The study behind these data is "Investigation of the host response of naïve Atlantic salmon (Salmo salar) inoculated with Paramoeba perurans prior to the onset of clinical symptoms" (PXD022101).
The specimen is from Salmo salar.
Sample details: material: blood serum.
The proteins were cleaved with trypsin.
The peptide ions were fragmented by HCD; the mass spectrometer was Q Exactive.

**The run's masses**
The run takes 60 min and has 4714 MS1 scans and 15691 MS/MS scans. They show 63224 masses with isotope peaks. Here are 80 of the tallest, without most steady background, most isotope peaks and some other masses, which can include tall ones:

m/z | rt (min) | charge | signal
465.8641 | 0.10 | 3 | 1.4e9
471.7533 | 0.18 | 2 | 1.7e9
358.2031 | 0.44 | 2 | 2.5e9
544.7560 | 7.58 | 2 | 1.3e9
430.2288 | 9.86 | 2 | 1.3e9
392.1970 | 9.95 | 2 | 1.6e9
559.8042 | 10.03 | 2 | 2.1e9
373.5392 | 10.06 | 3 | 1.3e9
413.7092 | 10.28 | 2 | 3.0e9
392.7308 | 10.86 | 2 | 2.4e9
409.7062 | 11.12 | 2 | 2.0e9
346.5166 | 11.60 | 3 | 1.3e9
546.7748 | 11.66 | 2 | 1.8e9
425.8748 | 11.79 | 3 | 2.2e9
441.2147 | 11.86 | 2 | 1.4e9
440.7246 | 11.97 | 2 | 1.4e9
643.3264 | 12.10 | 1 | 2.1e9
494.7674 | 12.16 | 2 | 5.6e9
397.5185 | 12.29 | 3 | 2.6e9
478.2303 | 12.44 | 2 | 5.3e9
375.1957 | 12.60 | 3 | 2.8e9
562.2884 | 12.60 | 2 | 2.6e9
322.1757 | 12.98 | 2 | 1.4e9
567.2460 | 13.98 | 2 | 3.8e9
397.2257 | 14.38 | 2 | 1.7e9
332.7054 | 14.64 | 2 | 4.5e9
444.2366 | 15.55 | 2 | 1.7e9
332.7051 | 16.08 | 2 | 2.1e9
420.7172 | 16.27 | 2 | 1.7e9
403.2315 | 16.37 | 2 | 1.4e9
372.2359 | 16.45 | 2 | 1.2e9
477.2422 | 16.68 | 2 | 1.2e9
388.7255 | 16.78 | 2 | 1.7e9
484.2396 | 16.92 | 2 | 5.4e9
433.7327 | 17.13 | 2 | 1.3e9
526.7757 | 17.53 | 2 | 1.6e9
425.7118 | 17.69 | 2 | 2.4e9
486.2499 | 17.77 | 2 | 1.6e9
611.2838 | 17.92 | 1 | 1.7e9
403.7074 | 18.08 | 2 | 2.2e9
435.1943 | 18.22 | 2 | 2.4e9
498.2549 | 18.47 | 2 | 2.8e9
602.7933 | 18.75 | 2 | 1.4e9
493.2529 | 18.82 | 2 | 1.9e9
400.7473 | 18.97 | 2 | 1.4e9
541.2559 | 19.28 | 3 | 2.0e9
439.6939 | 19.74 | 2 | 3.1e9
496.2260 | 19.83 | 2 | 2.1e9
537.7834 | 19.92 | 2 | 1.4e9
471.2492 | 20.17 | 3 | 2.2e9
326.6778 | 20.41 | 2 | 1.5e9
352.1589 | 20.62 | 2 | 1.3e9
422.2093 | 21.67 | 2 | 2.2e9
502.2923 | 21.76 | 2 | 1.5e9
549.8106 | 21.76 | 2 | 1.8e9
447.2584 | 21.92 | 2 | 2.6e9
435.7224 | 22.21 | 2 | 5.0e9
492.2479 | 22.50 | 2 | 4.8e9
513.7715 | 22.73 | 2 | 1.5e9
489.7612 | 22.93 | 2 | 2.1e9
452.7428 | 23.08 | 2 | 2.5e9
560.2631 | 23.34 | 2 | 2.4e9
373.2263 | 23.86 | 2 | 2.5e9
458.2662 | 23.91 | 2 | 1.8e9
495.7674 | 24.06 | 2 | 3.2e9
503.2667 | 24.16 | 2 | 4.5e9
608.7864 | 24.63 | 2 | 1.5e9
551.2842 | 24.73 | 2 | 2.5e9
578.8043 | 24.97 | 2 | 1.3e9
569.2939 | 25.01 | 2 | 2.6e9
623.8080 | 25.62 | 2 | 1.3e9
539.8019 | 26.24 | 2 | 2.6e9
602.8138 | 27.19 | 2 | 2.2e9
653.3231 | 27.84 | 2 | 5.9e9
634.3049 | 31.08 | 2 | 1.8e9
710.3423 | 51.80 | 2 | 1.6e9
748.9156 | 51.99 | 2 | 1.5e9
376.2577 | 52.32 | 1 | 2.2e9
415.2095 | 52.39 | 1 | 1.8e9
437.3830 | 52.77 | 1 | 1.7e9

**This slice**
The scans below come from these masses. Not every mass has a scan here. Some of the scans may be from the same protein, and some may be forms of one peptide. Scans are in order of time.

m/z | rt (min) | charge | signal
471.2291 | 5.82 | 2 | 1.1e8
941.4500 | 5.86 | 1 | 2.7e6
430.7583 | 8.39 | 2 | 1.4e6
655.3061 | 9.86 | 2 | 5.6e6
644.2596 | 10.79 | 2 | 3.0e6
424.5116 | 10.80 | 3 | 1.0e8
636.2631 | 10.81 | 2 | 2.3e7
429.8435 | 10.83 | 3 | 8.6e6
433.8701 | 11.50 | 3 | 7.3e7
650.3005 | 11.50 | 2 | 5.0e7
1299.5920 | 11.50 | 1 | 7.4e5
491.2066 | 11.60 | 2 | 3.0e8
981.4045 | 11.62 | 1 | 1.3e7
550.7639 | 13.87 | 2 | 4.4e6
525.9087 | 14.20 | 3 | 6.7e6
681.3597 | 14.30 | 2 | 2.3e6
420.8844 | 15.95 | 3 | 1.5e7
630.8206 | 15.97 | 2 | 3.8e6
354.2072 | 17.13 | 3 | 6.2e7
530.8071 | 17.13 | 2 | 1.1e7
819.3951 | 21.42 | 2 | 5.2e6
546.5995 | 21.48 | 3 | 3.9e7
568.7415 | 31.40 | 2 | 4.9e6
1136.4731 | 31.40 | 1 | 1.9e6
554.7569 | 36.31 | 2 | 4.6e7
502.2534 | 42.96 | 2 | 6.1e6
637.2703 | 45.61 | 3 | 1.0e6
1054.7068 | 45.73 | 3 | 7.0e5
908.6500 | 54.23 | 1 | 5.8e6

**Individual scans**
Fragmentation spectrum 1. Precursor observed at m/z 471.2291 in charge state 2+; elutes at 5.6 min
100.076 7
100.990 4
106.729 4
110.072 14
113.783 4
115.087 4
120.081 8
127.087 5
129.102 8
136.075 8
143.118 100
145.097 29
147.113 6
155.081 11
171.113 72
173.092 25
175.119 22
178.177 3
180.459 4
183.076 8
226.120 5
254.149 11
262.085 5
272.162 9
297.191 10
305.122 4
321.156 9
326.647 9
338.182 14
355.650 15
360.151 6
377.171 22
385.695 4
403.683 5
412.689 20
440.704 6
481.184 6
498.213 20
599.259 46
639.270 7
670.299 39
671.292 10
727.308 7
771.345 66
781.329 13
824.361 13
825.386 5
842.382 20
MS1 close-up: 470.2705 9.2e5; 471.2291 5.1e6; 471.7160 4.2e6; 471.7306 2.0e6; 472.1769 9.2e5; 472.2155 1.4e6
Peak identities:
y1 +R	175.119
y2 +Y	338.182
y3 +C[Carbamidomethyl]	498.213
y4 +T	599.259
y5 +A	670.299
y6 +T	771.345
y7 +A	842.382
b2 +VA	171.113
b3 +T	272.162
y2-NH3	321.156
y3-NH3	481.184
y5-H2O^2	326.647
y6-H2O^2	377.171
y7-H2O^2	412.689
b3-H2O	254.149
a2	143.118
int AT-CO	145.097
int AT-H2O	155.081
int AT	173.092
int TC[Carbamidomethyl]	262.085
Y immonium	136.075
Assignment: VATATC[Carbamidomethyl]YR, 99%
From: LOW QUALITY PROTEIN: complement factor I (cfi, A0ABM3EF61)

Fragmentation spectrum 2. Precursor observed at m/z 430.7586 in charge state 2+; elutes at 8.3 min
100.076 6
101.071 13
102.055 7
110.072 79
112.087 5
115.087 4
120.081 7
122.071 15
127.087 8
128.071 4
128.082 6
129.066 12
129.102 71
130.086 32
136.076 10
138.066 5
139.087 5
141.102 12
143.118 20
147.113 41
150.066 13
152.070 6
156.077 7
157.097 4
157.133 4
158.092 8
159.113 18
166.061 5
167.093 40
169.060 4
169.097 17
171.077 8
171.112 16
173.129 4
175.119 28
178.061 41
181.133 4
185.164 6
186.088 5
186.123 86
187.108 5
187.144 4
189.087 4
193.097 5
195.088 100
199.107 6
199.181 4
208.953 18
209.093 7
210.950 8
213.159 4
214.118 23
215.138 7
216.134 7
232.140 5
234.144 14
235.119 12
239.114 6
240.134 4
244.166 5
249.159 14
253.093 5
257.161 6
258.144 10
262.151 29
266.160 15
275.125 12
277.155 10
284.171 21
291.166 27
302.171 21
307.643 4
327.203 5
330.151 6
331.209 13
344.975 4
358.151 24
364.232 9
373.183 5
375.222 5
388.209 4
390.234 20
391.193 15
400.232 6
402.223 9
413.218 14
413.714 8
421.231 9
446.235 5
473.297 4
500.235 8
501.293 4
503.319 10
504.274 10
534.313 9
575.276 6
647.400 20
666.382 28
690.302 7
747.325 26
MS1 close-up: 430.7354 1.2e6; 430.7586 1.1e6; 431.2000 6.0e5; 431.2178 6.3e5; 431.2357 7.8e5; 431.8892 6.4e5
Peak identities:
y1 +K	147.113
y2 +H	284.171
y3 +H	421.231
y4 +I	534.313
y5 +I	647.400
b2 +NV	214.118
b3 +I	327.203
y1-H2O	129.102
y1-NH3	130.086
y2-H2O	266.160
a2	186.123
int IIH	364.232
int IHH	388.209
int IIHH	501.293
H immonium	110.072
Assignment: NVIIHHK, 95%
From: LOW QUALITY PROTEIN: complement factor I (cfi, A0ABM3EF61)
Another precursor seems to contribute: GHYIVGSK/2 at m/z 430.74, with b2 195.088, y2 234.144, y3 291.166, b3 358.151, y4 390.234, y5 503.319, y6 666.382

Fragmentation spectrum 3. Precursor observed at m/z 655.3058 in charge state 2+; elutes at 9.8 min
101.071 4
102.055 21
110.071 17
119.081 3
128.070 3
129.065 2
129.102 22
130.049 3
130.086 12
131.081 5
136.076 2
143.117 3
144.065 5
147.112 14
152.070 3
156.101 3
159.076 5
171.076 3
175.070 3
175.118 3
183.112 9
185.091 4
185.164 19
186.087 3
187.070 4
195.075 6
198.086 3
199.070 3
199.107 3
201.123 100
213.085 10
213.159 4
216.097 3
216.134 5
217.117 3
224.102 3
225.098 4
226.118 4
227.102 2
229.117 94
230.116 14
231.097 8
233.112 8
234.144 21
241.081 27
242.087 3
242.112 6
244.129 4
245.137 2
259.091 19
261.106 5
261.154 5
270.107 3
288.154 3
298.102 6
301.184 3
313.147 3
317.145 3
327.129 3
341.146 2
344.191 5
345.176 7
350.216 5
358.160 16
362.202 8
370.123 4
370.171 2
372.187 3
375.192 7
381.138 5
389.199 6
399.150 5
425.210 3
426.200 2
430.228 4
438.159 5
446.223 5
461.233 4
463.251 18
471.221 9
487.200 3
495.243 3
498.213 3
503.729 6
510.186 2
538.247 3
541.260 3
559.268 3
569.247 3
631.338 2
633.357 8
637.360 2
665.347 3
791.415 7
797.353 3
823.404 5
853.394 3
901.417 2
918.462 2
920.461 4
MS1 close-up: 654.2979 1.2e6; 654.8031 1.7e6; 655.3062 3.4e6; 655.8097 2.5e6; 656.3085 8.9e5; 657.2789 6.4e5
Peak identities: none made
Assignment: unassigned

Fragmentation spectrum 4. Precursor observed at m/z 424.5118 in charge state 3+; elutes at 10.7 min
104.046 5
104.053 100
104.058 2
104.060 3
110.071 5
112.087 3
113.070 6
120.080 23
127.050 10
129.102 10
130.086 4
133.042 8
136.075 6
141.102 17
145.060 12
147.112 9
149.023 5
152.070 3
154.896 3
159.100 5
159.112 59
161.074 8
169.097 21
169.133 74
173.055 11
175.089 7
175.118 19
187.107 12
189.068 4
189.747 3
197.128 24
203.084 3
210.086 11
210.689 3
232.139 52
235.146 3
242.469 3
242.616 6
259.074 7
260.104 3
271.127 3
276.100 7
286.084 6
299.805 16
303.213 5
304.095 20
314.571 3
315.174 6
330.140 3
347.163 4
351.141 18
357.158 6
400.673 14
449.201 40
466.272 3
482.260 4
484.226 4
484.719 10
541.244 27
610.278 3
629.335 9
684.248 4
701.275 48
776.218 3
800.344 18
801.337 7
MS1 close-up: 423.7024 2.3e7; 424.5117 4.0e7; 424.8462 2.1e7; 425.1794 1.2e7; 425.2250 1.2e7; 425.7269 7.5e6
Peak identities:
y1 +R	175.118
y2 +G	232.139
y3 +D	347.163
y4 +H	484.226
y4^2	242.616
y5 +G	541.244
y5^2	271.127
y6 +C[Carbamidomethyl]	701.275
y6^2	351.141
y7 +V	800.344
y7^2	400.673
y8^2 +P	449.201
y9^2 +A	484.719
b2 +DG	173.055
b3 +M	304.095
y3-NH3	330.140
y6-NH3	684.248
b3-H2O	286.084
a2	145.060
a3	276.100
int AP-CO	141.102
int GM-CO	161.074
int AP	169.097
int PV-CO	169.133
int MA-CO	175.089
int GM	189.068
int PV	197.128
int MA	203.084
int VC[Carbamidomethyl]	260.104
int PVC[Carbamidomethyl]	357.158
M immonium	104.053
H immonium	110.071
R-NH3 immonium	112.087
C(cam) immonium	133.042
Assignment: DGMAPVC[Carbamidomethyl]GHDGR, 99%
From: LOW QUALITY PROTEIN: complement factor I (cfi, A0ABM3EF61)

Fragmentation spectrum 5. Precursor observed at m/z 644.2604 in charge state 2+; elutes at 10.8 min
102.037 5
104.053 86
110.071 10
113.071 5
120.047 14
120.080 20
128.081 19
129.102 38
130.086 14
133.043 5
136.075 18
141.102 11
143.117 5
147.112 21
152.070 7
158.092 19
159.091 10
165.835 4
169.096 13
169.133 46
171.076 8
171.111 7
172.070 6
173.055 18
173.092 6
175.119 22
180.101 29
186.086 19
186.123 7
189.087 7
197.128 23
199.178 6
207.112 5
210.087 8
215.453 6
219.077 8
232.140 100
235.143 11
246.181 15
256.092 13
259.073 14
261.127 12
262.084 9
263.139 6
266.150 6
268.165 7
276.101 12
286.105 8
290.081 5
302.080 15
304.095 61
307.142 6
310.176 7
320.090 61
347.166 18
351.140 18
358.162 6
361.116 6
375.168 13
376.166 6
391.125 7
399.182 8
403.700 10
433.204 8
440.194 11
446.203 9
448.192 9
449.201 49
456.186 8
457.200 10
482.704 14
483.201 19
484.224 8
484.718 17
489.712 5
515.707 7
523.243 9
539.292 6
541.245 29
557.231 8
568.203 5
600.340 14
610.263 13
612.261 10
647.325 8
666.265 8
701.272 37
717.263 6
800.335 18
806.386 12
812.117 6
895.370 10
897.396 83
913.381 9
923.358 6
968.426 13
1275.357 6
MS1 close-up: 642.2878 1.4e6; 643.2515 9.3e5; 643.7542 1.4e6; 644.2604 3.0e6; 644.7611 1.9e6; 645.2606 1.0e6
Against scan 4, this peptide measures about 15.99 Da heavier. Shared peaks include that scan's y3, y4, y5, y6, y6^2, y7, y8^2 and y9^2. Shifted by that mass: that scan's b3 to 320.090.
Peak identities:
y1 +R	175.119
y2 +G	232.140
y3 +D	347.166
y4 +H	484.224
y5 +G	541.245
y6 +C[Carbamidomethyl]	701.272
y6^2	351.140
y7 +V	800.335
y8 +P	897.396
y8^2	449.201
y9 +A	968.426
y9^2	484.718
b2 +DG	173.055
b3 +M[Oxidation]	320.090
b4 +A	391.125
y1-NH3	158.092
y5-H2O	523.243
y8-H2O^2	440.194
b3-CH4SO	256.092
b3-H2O	302.080
b9-H2O	923.358
precursor-CH4SO^2	612.261
int AP-CO	141.102
int AP	169.096
int PV-CO	169.133
int PV	197.128
int M[Oxidation]A	219.077
int APV	268.165
int GM[Oxidation]A	276.101
int PVC[Carbamidomethyl]GHD	666.265
M immonium	104.053
H immonium	110.071
C(cam) immonium	133.043
Assignment: DGM[Oxidation]APVC[Carbamidomethyl]GHDGR, 99%
From: LOW QUALITY PROTEIN: complement factor I (cfi, A0ABM3EF61)

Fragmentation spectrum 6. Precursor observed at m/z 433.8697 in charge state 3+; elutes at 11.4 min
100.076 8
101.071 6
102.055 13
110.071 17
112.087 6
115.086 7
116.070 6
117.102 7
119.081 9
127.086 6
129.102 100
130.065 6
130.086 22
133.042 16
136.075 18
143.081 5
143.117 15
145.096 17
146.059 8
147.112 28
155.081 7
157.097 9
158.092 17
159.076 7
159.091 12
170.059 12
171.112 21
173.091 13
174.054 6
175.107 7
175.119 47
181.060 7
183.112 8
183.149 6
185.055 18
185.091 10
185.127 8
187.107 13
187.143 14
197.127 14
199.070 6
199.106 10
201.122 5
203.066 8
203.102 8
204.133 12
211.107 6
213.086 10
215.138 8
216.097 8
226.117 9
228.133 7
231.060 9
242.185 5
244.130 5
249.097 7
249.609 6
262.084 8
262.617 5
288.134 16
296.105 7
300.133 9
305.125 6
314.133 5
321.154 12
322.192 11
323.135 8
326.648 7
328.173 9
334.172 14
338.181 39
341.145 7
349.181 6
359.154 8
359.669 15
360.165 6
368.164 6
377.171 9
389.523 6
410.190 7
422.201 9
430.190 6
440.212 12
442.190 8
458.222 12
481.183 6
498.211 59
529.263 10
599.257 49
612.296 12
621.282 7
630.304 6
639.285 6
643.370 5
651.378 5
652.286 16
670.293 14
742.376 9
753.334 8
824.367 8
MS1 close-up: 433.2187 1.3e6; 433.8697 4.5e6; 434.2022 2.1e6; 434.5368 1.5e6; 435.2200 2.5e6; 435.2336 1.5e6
Compared with scan 1, this peptide measures about 358.14 Da heavier. Shared peaks include scan 1's y1, y2, y3, y4 and y5. Shifted by that mass: that scan's b2 to 529.263 (b5 here), b3 to 630.304 (b6 here).
Peak identities:
y1 +R	175.119
y2 +Y	338.181
y3 +C[Carbamidomethyl]	498.211
y3^2	249.609
y4 +T	599.257
y4^2	300.133
y5 +A	670.293
b2 +DD	231.060
b3 +K	359.154
b4 +V	458.222
b5 +A	529.263
b6 +T	630.304
y1-NH3	158.092
y2-NH3	321.154
y3-NH3	481.183
y5-H2O	652.286
y5-H2O^2	326.648
y6-H2O	753.334
y6-H2O^2	377.171
y7-H2O	824.367
b3-H2O	341.145
b4-H2O	440.212
b6-H2O	612.296
a2	203.066
int ATA-H2O	226.117
int ATA	244.130
R-NH3 immonium	112.087
C(cam) immonium	133.042
Y immonium	136.075
Assignment: DDKVATATC[Carbamidomethyl]YR, 99%
From: LOW QUALITY PROTEIN: complement factor I (cfi, A0ABM3EF61)

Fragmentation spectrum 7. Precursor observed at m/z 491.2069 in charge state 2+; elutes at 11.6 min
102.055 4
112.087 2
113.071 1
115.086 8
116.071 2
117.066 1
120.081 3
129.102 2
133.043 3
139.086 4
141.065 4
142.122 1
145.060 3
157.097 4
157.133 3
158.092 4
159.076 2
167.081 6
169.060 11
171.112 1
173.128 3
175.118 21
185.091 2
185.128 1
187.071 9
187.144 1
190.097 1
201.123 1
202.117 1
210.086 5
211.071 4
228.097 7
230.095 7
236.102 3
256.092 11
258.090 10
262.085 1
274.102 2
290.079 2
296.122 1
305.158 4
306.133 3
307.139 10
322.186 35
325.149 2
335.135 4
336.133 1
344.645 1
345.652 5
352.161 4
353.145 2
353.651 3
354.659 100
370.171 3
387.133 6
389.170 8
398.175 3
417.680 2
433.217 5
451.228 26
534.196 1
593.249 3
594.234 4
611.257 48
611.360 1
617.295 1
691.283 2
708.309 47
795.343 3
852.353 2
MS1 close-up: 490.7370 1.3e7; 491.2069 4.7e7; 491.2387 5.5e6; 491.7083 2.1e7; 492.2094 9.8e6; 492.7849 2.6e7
Peak identities:
y1 +R	175.118
y2 +F	322.186
y3 +E	451.228
y4 +C[Carbamidomethyl]	611.257
y4^2	306.133
y5 +P	708.309
y5^2	354.659
y6 +S	795.343
y6^2	398.175
b2 +EG	187.071
b3 +S	274.102
y1-NH3	158.092
y2-NH3	305.158
y3-H2O	433.217
y4-H2O	593.249
y4-NH3	594.234
y5-NH3	691.283
y5-H2O^2	345.652
y6-H2O^2	389.170
y7-H2O^2	417.680
b2-H2O	169.060
b3-H2O	256.092
b4-H2O	353.145
a1	102.055
a2	159.076
int GS-CO	117.066
int GS	145.060
int SP-CO	157.097
int SP-H2O	167.081
int SP	185.091
int PC[Carbamidomethyl]-CO	230.095
int PC[Carbamidomethyl]	258.090
int C[Carbamidomethyl]E-CO	262.085
int C[Carbamidomethyl]E	290.079
int PC[Carbamidomethyl]E	387.133
int PC[Carbamidomethyl]EF	534.196
R-NH3 immonium	112.087
F immonium	120.081
C(cam) immonium	133.043
Assignment: EGSPC[Carbamidomethyl]EFR, 99%
From: LOW QUALITY PROTEIN: complement factor I (cfi, A0ABM3EF61)

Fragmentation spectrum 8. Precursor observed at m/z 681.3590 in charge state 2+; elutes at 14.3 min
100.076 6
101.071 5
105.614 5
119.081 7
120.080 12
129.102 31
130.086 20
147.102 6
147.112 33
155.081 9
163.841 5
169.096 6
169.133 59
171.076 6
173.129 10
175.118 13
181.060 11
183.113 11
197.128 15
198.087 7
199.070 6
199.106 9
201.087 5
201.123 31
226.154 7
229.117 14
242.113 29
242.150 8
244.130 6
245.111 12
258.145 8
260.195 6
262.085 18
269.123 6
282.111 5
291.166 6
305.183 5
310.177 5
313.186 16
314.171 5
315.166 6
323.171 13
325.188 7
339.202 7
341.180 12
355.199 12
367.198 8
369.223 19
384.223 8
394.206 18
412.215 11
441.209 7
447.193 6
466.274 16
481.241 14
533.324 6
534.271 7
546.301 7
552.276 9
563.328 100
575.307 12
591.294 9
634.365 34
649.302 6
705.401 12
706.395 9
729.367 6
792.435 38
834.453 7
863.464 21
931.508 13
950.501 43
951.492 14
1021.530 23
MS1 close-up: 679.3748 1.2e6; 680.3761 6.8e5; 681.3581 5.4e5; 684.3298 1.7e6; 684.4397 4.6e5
Peak identities:
y1 +R	175.118
y3 +PP	369.223
y4 +P	466.274
y5 +P	563.328
y6 +A	634.365
y7 +A	705.401
y8 +S	792.435
y9 +A	863.464
y10 +S	950.501
y11 +A	1021.530
b3 +SGP	242.113
b4 +V	341.180
b5 +A	412.215
y5-NH3	546.301
b4-H2O	323.171
b5-H2O	394.206
b6-H2O	481.241
b7-H2O	552.276
a4	313.186
a5	384.223
int GP	155.081
int AP	169.096
int PV-CO	169.133
int PV	197.128
int VAS	258.145
int GPVA	325.188
int PVAS	355.199
Assignment: SGPVASASAAPPPPR, 99%
From: Adenylyl cyclase-associated protein (CAP1, B5X2E1)

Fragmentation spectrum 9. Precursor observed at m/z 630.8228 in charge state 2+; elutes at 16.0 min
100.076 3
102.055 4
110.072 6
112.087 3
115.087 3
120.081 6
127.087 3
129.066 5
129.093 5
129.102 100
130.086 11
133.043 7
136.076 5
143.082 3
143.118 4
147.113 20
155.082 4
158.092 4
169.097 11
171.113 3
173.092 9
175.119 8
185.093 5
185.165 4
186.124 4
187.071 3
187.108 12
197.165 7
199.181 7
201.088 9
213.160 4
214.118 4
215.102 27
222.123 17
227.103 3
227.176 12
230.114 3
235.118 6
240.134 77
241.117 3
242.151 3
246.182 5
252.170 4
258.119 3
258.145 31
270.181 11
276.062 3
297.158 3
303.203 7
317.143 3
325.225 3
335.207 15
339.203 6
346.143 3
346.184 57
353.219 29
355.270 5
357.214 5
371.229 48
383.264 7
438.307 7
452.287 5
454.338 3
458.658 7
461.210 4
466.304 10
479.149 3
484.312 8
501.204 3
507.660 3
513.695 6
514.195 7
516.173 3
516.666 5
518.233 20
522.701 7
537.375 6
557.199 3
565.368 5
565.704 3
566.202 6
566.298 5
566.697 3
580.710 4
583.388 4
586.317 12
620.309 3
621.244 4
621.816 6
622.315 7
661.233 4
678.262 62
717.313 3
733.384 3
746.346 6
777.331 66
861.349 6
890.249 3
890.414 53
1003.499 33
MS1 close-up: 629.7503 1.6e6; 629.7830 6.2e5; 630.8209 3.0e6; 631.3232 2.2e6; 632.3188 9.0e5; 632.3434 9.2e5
Peak identities:
y1 +R	175.119
y4 +GGG	346.184
y5 +D	461.210
y6 +G	518.233
y7 +C[Carbamidomethyl]	678.262
y8 +V	777.331
y9 +L	890.414
y10 +L	1003.499
y11^2 +K	566.298
b2 +EK	258.145
b3 +L	371.229
b4 +L	484.312
y1-NH3	158.092
y6-NH3	501.204
y7-NH3	661.233
b2-H2O	240.134
b2-NH3	241.117
b3-H2O	353.219
b4-H2O	466.304
b5-H2O	565.368
a1	102.055
precursor-H2O^2	621.816
int LV-CO	185.165
int LL-CO	199.181
int LV	213.160
int LL	227.176
int KLL	355.270
int KLLV	454.338
R-NH3 immonium	112.087
C(cam) immonium	133.043
precursor-H2O^2 M+1	622.315
Assignment: EKLLVC[Carbamidomethyl]GDGGGR, 99%
From: LOW QUALITY PROTEIN: complement factor I (cfi, A0ABM3EF61)

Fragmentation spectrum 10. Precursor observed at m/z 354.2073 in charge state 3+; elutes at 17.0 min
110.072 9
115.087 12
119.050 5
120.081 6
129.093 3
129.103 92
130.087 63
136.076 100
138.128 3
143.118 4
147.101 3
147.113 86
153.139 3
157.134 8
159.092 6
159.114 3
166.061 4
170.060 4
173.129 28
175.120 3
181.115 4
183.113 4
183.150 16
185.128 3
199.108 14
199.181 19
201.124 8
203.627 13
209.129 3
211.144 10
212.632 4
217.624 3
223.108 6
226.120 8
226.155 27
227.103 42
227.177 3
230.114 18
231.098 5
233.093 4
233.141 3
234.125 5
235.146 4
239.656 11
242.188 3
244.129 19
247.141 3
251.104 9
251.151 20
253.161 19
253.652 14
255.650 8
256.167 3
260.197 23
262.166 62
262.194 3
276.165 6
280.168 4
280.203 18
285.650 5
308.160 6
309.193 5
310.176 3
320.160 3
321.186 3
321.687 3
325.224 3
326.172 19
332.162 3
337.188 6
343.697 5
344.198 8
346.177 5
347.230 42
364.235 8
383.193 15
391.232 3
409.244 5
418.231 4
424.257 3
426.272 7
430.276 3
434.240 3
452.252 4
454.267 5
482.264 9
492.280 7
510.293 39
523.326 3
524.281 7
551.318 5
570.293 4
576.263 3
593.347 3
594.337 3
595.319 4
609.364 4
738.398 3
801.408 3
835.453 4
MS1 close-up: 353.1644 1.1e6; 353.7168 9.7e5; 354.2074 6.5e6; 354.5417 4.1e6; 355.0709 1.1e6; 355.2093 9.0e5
Peak identities:
y1 +K	147.113
y2 +I	260.197
y3 +S	347.230
y4 +Y	510.293
y4^2	255.650
y5 +V	609.364
y6 +E	738.398
y7 +P	835.453
y7^2	418.231
b2 +PK	226.155
b4 +PE	452.252
b5 +V	551.318
b5^2	276.165
b7 +YS	801.408
y1-H2O	129.103
y1-NH3	130.087
y2-H2O	242.188
y4-H2O	492.280
y4-NH3^2	247.141
b2-NH3	209.129
b4-H2O	434.240
b4-H2O^2	217.624
a4	424.257
a5	523.326
int PEV-H2O	308.160
int PEV	326.172
int KPEV	454.267
int PEVYS	576.263
Y immonium	136.076
Assignment: PKPEVYSIK, 99%
From: LOW QUALITY PROTEIN: complement factor I (cfi, A0ABM3EF61)

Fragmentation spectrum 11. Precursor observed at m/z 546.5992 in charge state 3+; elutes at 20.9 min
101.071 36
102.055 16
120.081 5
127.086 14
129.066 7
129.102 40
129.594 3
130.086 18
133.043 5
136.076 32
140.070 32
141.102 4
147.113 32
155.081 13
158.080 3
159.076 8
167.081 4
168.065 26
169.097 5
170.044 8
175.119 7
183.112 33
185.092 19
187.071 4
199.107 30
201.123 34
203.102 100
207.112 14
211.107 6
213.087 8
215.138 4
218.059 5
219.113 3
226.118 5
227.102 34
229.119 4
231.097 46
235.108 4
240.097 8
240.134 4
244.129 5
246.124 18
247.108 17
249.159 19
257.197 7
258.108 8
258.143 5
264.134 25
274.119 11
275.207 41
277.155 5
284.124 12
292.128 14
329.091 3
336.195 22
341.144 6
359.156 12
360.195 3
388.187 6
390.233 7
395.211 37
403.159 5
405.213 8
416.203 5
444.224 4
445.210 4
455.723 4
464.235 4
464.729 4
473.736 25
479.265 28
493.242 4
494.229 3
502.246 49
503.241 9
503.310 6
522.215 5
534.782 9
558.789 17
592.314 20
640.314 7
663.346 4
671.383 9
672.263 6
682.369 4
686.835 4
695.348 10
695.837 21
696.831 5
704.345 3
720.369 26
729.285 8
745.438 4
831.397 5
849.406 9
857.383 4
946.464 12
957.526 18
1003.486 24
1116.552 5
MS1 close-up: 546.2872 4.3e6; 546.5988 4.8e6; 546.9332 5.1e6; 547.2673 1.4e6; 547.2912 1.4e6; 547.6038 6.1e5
Peak identities:
y1 +K	147.113
y2 +K	275.207
y3 +D	390.233
y5 +C[Carbamidomethyl]L	663.346
y6 +G	720.369
y7 +E	849.406
y8 +P	946.464
y8^2	473.736
y9 +G	1003.486
y9^2	502.246
y10^2 +L	558.789
y11^2 +Y	640.314
y12^2 +Q	704.345
b2 +TE	231.097
b3 +Q	359.156
b4 +Y	522.215
y1-H2O	129.102
y1-NH3	130.086
y2-H2O	257.197
y2-NH3^2	129.594
y7-H2O	831.397
y7-H2O^2	416.203
y8-H2O^2	464.729
y9-H2O^2	493.242
y12-H2O^2	695.348
y12-NH3^2	695.837
b2-H2O	213.087
b3-H2O	341.144
a2	203.102
int GP-CO	127.086
int GP	155.081
int EG-CO	159.076
int EG	187.071
int PE-CO	199.107
int LD-CO	201.123
int GC[Carbamidomethyl]	218.059
int PE	227.102
int LD	229.119
int EQ-H2O	240.097
int DK	244.129
int C[Carbamidomethyl]L-CO	246.124
int YL-CO	249.159
int EQ	258.108
int QY-CO	264.134
int C[Carbamidomethyl]L	274.119
int YL	277.155
int GPE	284.124
int QY	292.128
int QYL	405.213
int PEGC[Carbamidomethyl]LD	672.263
Q immonium	101.071
E immonium	102.055
C(cam) immonium	133.043
Y immonium	136.076
Assignment: TEQYLGPEGC[Carbamidomethyl]LDKK, 99%
From: LOW QUALITY PROTEIN: complement factor I (cfi, A0ABM3EF61)

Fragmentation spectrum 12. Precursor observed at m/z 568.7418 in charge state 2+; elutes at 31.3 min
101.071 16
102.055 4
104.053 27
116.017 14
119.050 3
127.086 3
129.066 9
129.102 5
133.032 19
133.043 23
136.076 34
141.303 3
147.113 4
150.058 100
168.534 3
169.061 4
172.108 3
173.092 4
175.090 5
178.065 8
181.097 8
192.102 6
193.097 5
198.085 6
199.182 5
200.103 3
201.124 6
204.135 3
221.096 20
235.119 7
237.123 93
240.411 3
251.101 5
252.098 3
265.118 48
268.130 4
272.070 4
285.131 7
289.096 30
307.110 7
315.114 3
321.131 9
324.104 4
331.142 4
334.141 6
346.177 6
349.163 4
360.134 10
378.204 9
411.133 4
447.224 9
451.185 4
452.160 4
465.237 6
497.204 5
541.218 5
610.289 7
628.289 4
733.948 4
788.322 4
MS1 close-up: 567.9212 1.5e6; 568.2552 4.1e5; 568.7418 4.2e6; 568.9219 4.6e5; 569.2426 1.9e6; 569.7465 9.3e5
Peak identities:
y1 +M	150.058
y2 +A	221.096
b2 +TY	265.118
b3 +L	378.204
b4 +S	465.237
b5 +Y	628.289
b6 +C[Carbamidomethyl]	788.322
y3-H2O	331.142
b4-H2O	447.224
b5-H2O	610.289
a2	237.123
int QA-CO	172.108
int QA	200.103
int LS	201.124
int SY	251.101
int C[Carbamidomethyl]Q	289.096
int YC[Carbamidomethyl]	324.104
int C[Carbamidomethyl]QA	360.134
int SYC[Carbamidomethyl]	411.133
int YC[Carbamidomethyl]Q	452.160
Q immonium	101.071
M immonium	104.053
C(cam) immonium	133.043
Y immonium	136.076
Assignment: TYLSYC[Carbamidomethyl]QAM, 99%
From: LOW QUALITY PROTEIN: complement factor I (cfi, A0ABM3EF61)

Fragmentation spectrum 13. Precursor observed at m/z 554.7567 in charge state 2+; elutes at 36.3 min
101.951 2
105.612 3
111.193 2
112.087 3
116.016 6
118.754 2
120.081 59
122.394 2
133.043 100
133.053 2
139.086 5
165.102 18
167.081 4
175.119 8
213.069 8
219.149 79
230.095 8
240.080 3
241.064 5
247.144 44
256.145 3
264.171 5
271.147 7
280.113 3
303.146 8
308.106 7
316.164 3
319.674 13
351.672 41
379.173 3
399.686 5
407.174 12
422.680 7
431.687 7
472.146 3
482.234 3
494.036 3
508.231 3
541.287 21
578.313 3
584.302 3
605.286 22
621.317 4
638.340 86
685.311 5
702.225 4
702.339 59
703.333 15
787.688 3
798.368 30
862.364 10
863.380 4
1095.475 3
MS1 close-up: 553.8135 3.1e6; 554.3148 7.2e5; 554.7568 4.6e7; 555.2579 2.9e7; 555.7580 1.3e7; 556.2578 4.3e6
Peak identities:
y1 +R	175.119
y3 +WM[Oxidation]	508.231
y4 +P	605.286
y4^2	303.146
y5 +P	702.339
y5^2	351.672
y6 +C[Carbamidomethyl]	862.364
y6^2	431.687
b2 +VF	247.144
b3 +C[Carbamidomethyl]	407.174
y4-CH4SO	541.287
y4-CH4SO^2	271.147
y5-CH4SO	638.340
y5-NH3	685.311
y5-CH4SO^2	319.674
y6-CH4SO	798.368
y6-CH4SO^2	399.686
a2	219.149
int FC[Carbamidomethyl]-CO	280.113
int FC[Carbamidomethyl]	308.106
R-NH3 immonium	112.087
F immonium	120.081
C(cam) immonium	133.043
Assignment: VFC[Carbamidomethyl]PPWM[Oxidation]R, 99%
From: LOW QUALITY PROTEIN: complement factor I (cfi, A0ABM3EF61)

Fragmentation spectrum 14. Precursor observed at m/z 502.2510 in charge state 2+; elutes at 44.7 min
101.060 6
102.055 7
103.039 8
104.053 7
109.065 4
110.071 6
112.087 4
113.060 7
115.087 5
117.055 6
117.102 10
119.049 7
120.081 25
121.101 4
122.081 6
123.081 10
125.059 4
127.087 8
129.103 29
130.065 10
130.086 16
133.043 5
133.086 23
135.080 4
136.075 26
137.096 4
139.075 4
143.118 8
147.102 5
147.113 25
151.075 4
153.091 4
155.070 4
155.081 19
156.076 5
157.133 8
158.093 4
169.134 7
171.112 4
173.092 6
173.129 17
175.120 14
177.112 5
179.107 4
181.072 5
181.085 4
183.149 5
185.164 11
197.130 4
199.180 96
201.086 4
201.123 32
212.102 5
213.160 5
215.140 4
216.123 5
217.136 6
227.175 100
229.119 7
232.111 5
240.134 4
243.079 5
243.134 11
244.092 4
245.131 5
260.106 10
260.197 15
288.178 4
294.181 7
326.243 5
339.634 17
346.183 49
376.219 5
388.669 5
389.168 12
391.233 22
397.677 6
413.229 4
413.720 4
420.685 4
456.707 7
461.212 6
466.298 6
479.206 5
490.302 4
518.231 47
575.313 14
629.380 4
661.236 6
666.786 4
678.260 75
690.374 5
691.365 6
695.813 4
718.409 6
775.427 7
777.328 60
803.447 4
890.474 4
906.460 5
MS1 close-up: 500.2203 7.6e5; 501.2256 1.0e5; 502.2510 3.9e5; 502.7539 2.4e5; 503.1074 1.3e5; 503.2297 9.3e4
Relative to scan 9, the neutral mass is about 257.14 Da lighter. Recurring here: that scan's y1, y4, y5, y6, y7 and y8. Moved by the same mass: scan 9's b4 to 227.175 (b2 here).
Peak identities:
y1 +R	175.120
y4 +GGG	346.183
y5 +D	461.212
y6 +G	518.231
y7 +C[Carbamidomethyl]	678.260
y7^2	339.634
y8 +V	777.328
y8^2	389.168
b2 +LL	227.175
b3 +V	326.243
y1-NH3	158.093
y7-NH3	661.236
a2	199.180
int LV-CO	185.164
int LV	213.160
int VC[Carbamidomethyl]-CO	232.111
int VC[Carbamidomethyl]	260.106
R-NH3 immonium	112.087
C(cam) immonium	133.043
Assignment: LLVC[Carbamidomethyl]GDGGGR, 99%
From: LOW QUALITY PROTEIN: complement factor I (cfi, A0ABM3EF61)

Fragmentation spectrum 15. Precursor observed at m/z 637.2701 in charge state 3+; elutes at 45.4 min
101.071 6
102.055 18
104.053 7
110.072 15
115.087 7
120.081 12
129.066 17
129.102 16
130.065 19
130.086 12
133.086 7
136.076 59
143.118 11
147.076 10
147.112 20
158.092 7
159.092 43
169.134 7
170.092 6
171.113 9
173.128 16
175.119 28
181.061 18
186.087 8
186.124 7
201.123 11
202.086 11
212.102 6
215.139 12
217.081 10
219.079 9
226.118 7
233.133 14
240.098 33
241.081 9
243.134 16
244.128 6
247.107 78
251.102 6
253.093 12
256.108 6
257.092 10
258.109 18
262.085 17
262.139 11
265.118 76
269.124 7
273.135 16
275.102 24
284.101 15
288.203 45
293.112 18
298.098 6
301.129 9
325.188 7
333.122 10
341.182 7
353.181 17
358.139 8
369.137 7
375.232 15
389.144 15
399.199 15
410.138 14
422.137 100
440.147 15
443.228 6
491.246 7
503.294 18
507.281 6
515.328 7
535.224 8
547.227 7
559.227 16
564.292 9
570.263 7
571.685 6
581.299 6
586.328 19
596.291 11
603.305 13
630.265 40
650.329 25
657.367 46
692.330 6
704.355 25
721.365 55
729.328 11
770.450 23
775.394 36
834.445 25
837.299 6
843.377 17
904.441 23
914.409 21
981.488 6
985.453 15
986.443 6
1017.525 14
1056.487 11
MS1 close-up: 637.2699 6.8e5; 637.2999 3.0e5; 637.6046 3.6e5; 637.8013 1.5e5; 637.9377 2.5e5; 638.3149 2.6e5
Peak identities:
y1 +K	147.112
y2 +D	262.139
y3 +H	399.199
y4 +C[Carbamidomethyl]	559.227
y5 +A	630.265
y6 +V	729.328
y7 +N	843.377
y8 +A	914.409
y9 +A	985.453
y10 +A	1056.487
b2 +EY	293.112
y1-H2O	129.102
y1-NH3	130.086
y2-H2O	244.128
b2-H2O	275.102
b3-H2O	389.144
a1	102.055
a2	265.118
int NM[Oxidation]A	333.122
M immonium	104.053
H immonium	110.072
Y immonium	136.076
W immonium	159.092
Assignment: EYNWNM[Oxidation]AAANVAC[Carbamidomethyl]HDK, 99%
From: LOW QUALITY PROTEIN: complement factor I (cfi, A0ABM3EF61)
Another precursor seems to contribute: EQLEATAEDLR/2 at m/z 637.82, with y1 175.119, b2 258.109, y2 288.203, y5 603.305, y6 704.355, y7 775.394, y8 904.441, y9 1017.525

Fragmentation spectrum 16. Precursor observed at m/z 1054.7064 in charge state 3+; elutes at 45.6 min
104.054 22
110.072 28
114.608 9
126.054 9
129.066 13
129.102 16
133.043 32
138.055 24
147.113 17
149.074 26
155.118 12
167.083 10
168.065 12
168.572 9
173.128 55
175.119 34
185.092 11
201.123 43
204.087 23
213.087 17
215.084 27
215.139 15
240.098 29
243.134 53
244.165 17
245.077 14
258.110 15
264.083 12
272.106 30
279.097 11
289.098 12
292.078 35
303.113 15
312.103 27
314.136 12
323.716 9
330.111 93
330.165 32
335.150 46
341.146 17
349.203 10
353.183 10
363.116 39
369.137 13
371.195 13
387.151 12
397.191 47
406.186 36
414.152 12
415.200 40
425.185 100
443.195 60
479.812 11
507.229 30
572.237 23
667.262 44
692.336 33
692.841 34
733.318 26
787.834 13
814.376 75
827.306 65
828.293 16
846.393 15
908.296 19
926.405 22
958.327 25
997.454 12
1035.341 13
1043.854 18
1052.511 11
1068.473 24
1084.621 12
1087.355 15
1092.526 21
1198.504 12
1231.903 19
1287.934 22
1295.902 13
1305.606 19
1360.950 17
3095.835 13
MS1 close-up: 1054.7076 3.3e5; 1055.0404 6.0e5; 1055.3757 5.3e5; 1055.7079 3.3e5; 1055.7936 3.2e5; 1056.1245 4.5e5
Peak identities:
y1 +R	175.119
y2 +C[Carbamidomethyl]	335.150
y3 +A	406.186
y4 +T	507.229
y5 +C[Carbamidomethyl]	667.262
y6 +C[Carbamidomethyl]	827.306
y6^2	414.152
y7 +M	958.327
y15^2	908.296
y18^2 +GVD	1043.854
y21^2 +TC[Carbamidomethyl]D	1231.903
b3 +C[Pyro-carbamidomethyl]VS	330.111
b4 +L	443.195
b5 +E	572.237
y18-NH3^2	1035.341
b3-H2O	312.103
b4-H2O	425.185
a2	215.084
a4	415.200
int SLE	330.165
int LEQ-H2O	353.183
int LEQ	371.195
int DGVD	387.151
M immonium	104.054
H immonium	110.072
C(cam) immonium	133.043
Assignment: C[Pyro-carbamidomethyl]VSLEQTC[Carbamidomethyl]DGVDHC[Carbamidomethyl]GDGSDEMC[Carbamidomethyl]C[Carbamidomethyl]TAC[Carbamidomethyl]R, 70%; or something else, 30%
From: LOW QUALITY PROTEIN: complement factor I (cfi, A0ABM3EF61), if the peptide is right

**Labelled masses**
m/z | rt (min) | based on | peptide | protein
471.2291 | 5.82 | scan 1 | VATATC[Carbamidomethyl]YR | cfi
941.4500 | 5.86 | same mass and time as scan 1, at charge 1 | VATATC[Carbamidomethyl]YR | cfi
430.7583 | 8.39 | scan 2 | NVIIHHK | cfi
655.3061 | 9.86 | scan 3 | unknown | -
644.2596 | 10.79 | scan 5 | DGM[Oxidation]APVC[Carbamidomethyl]GHDGR | cfi
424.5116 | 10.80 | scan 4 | DGMAPVC[Carbamidomethyl]GHDGR | cfi
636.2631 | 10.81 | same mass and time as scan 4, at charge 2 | DGMAPVC[Carbamidomethyl]GHDGR | cfi
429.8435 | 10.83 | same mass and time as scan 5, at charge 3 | DGM[Oxidation]APVC[Carbamidomethyl]GHDGR | cfi
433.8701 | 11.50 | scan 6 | DDKVATATC[Carbamidomethyl]YR | cfi
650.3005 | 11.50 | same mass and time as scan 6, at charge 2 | DDKVATATC[Carbamidomethyl]YR | cfi
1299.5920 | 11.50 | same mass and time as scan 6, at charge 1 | DDKVATATC[Carbamidomethyl]YR | cfi
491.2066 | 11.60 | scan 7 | EGSPC[Carbamidomethyl]EFR | cfi
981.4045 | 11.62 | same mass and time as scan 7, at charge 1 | EGSPC[Carbamidomethyl]EFR | cfi
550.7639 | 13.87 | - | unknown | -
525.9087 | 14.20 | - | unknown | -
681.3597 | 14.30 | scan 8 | SGPVASASAAPPPPR | CAP1
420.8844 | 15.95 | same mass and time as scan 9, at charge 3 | EKLLVC[Carbamidomethyl]GDGGGR | cfi
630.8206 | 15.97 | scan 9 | EKLLVC[Carbamidomethyl]GDGGGR | cfi
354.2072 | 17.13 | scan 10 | PKPEVYSIK | cfi
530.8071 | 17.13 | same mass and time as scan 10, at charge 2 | PKPEVYSIK | cfi
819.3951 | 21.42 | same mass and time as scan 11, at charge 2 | TEQYLGPEGC[Carbamidomethyl]LDKK | cfi
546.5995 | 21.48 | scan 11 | TEQYLGPEGC[Carbamidomethyl]LDKK | cfi
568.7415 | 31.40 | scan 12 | TYLSYC[Carbamidomethyl]QAM | cfi
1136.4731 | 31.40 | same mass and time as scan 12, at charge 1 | TYLSYC[Carbamidomethyl]QAM | cfi
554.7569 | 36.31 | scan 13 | VFC[Carbamidomethyl]PPWM[Oxidation]R | cfi
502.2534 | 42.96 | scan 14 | LLVC[Carbamidomethyl]GDGGGR | cfi
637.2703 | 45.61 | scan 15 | EYNWNM[Oxidation]AAANVAC[Carbamidomethyl]HDK | cfi
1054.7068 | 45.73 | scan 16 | C[Pyro-carbamidomethyl]VSLEQTC[Carbamidomethyl]DGVDHC[Carbamidomethyl]GDGSDEMC[Carbamidomethyl]C[Carbamidomethyl]TAC[Carbamidomethyl]R (uncertain) | cfi, if the peptide is right
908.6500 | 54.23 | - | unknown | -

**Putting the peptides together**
- Scans 1, 2, 4, 5, 6, 7, 9, 10, 11, 12, 13, 14 and 15: 12 peptides of LOW QUALITY PROTEIN: complement factor I (cfi, A0ABM3EF61). These scans cover residues 101-114, 123-130, 147-167, 219-246, 296-306, 310-317, 489-497 and 517-523 of its 687 residues. Scan 16 may belong here too.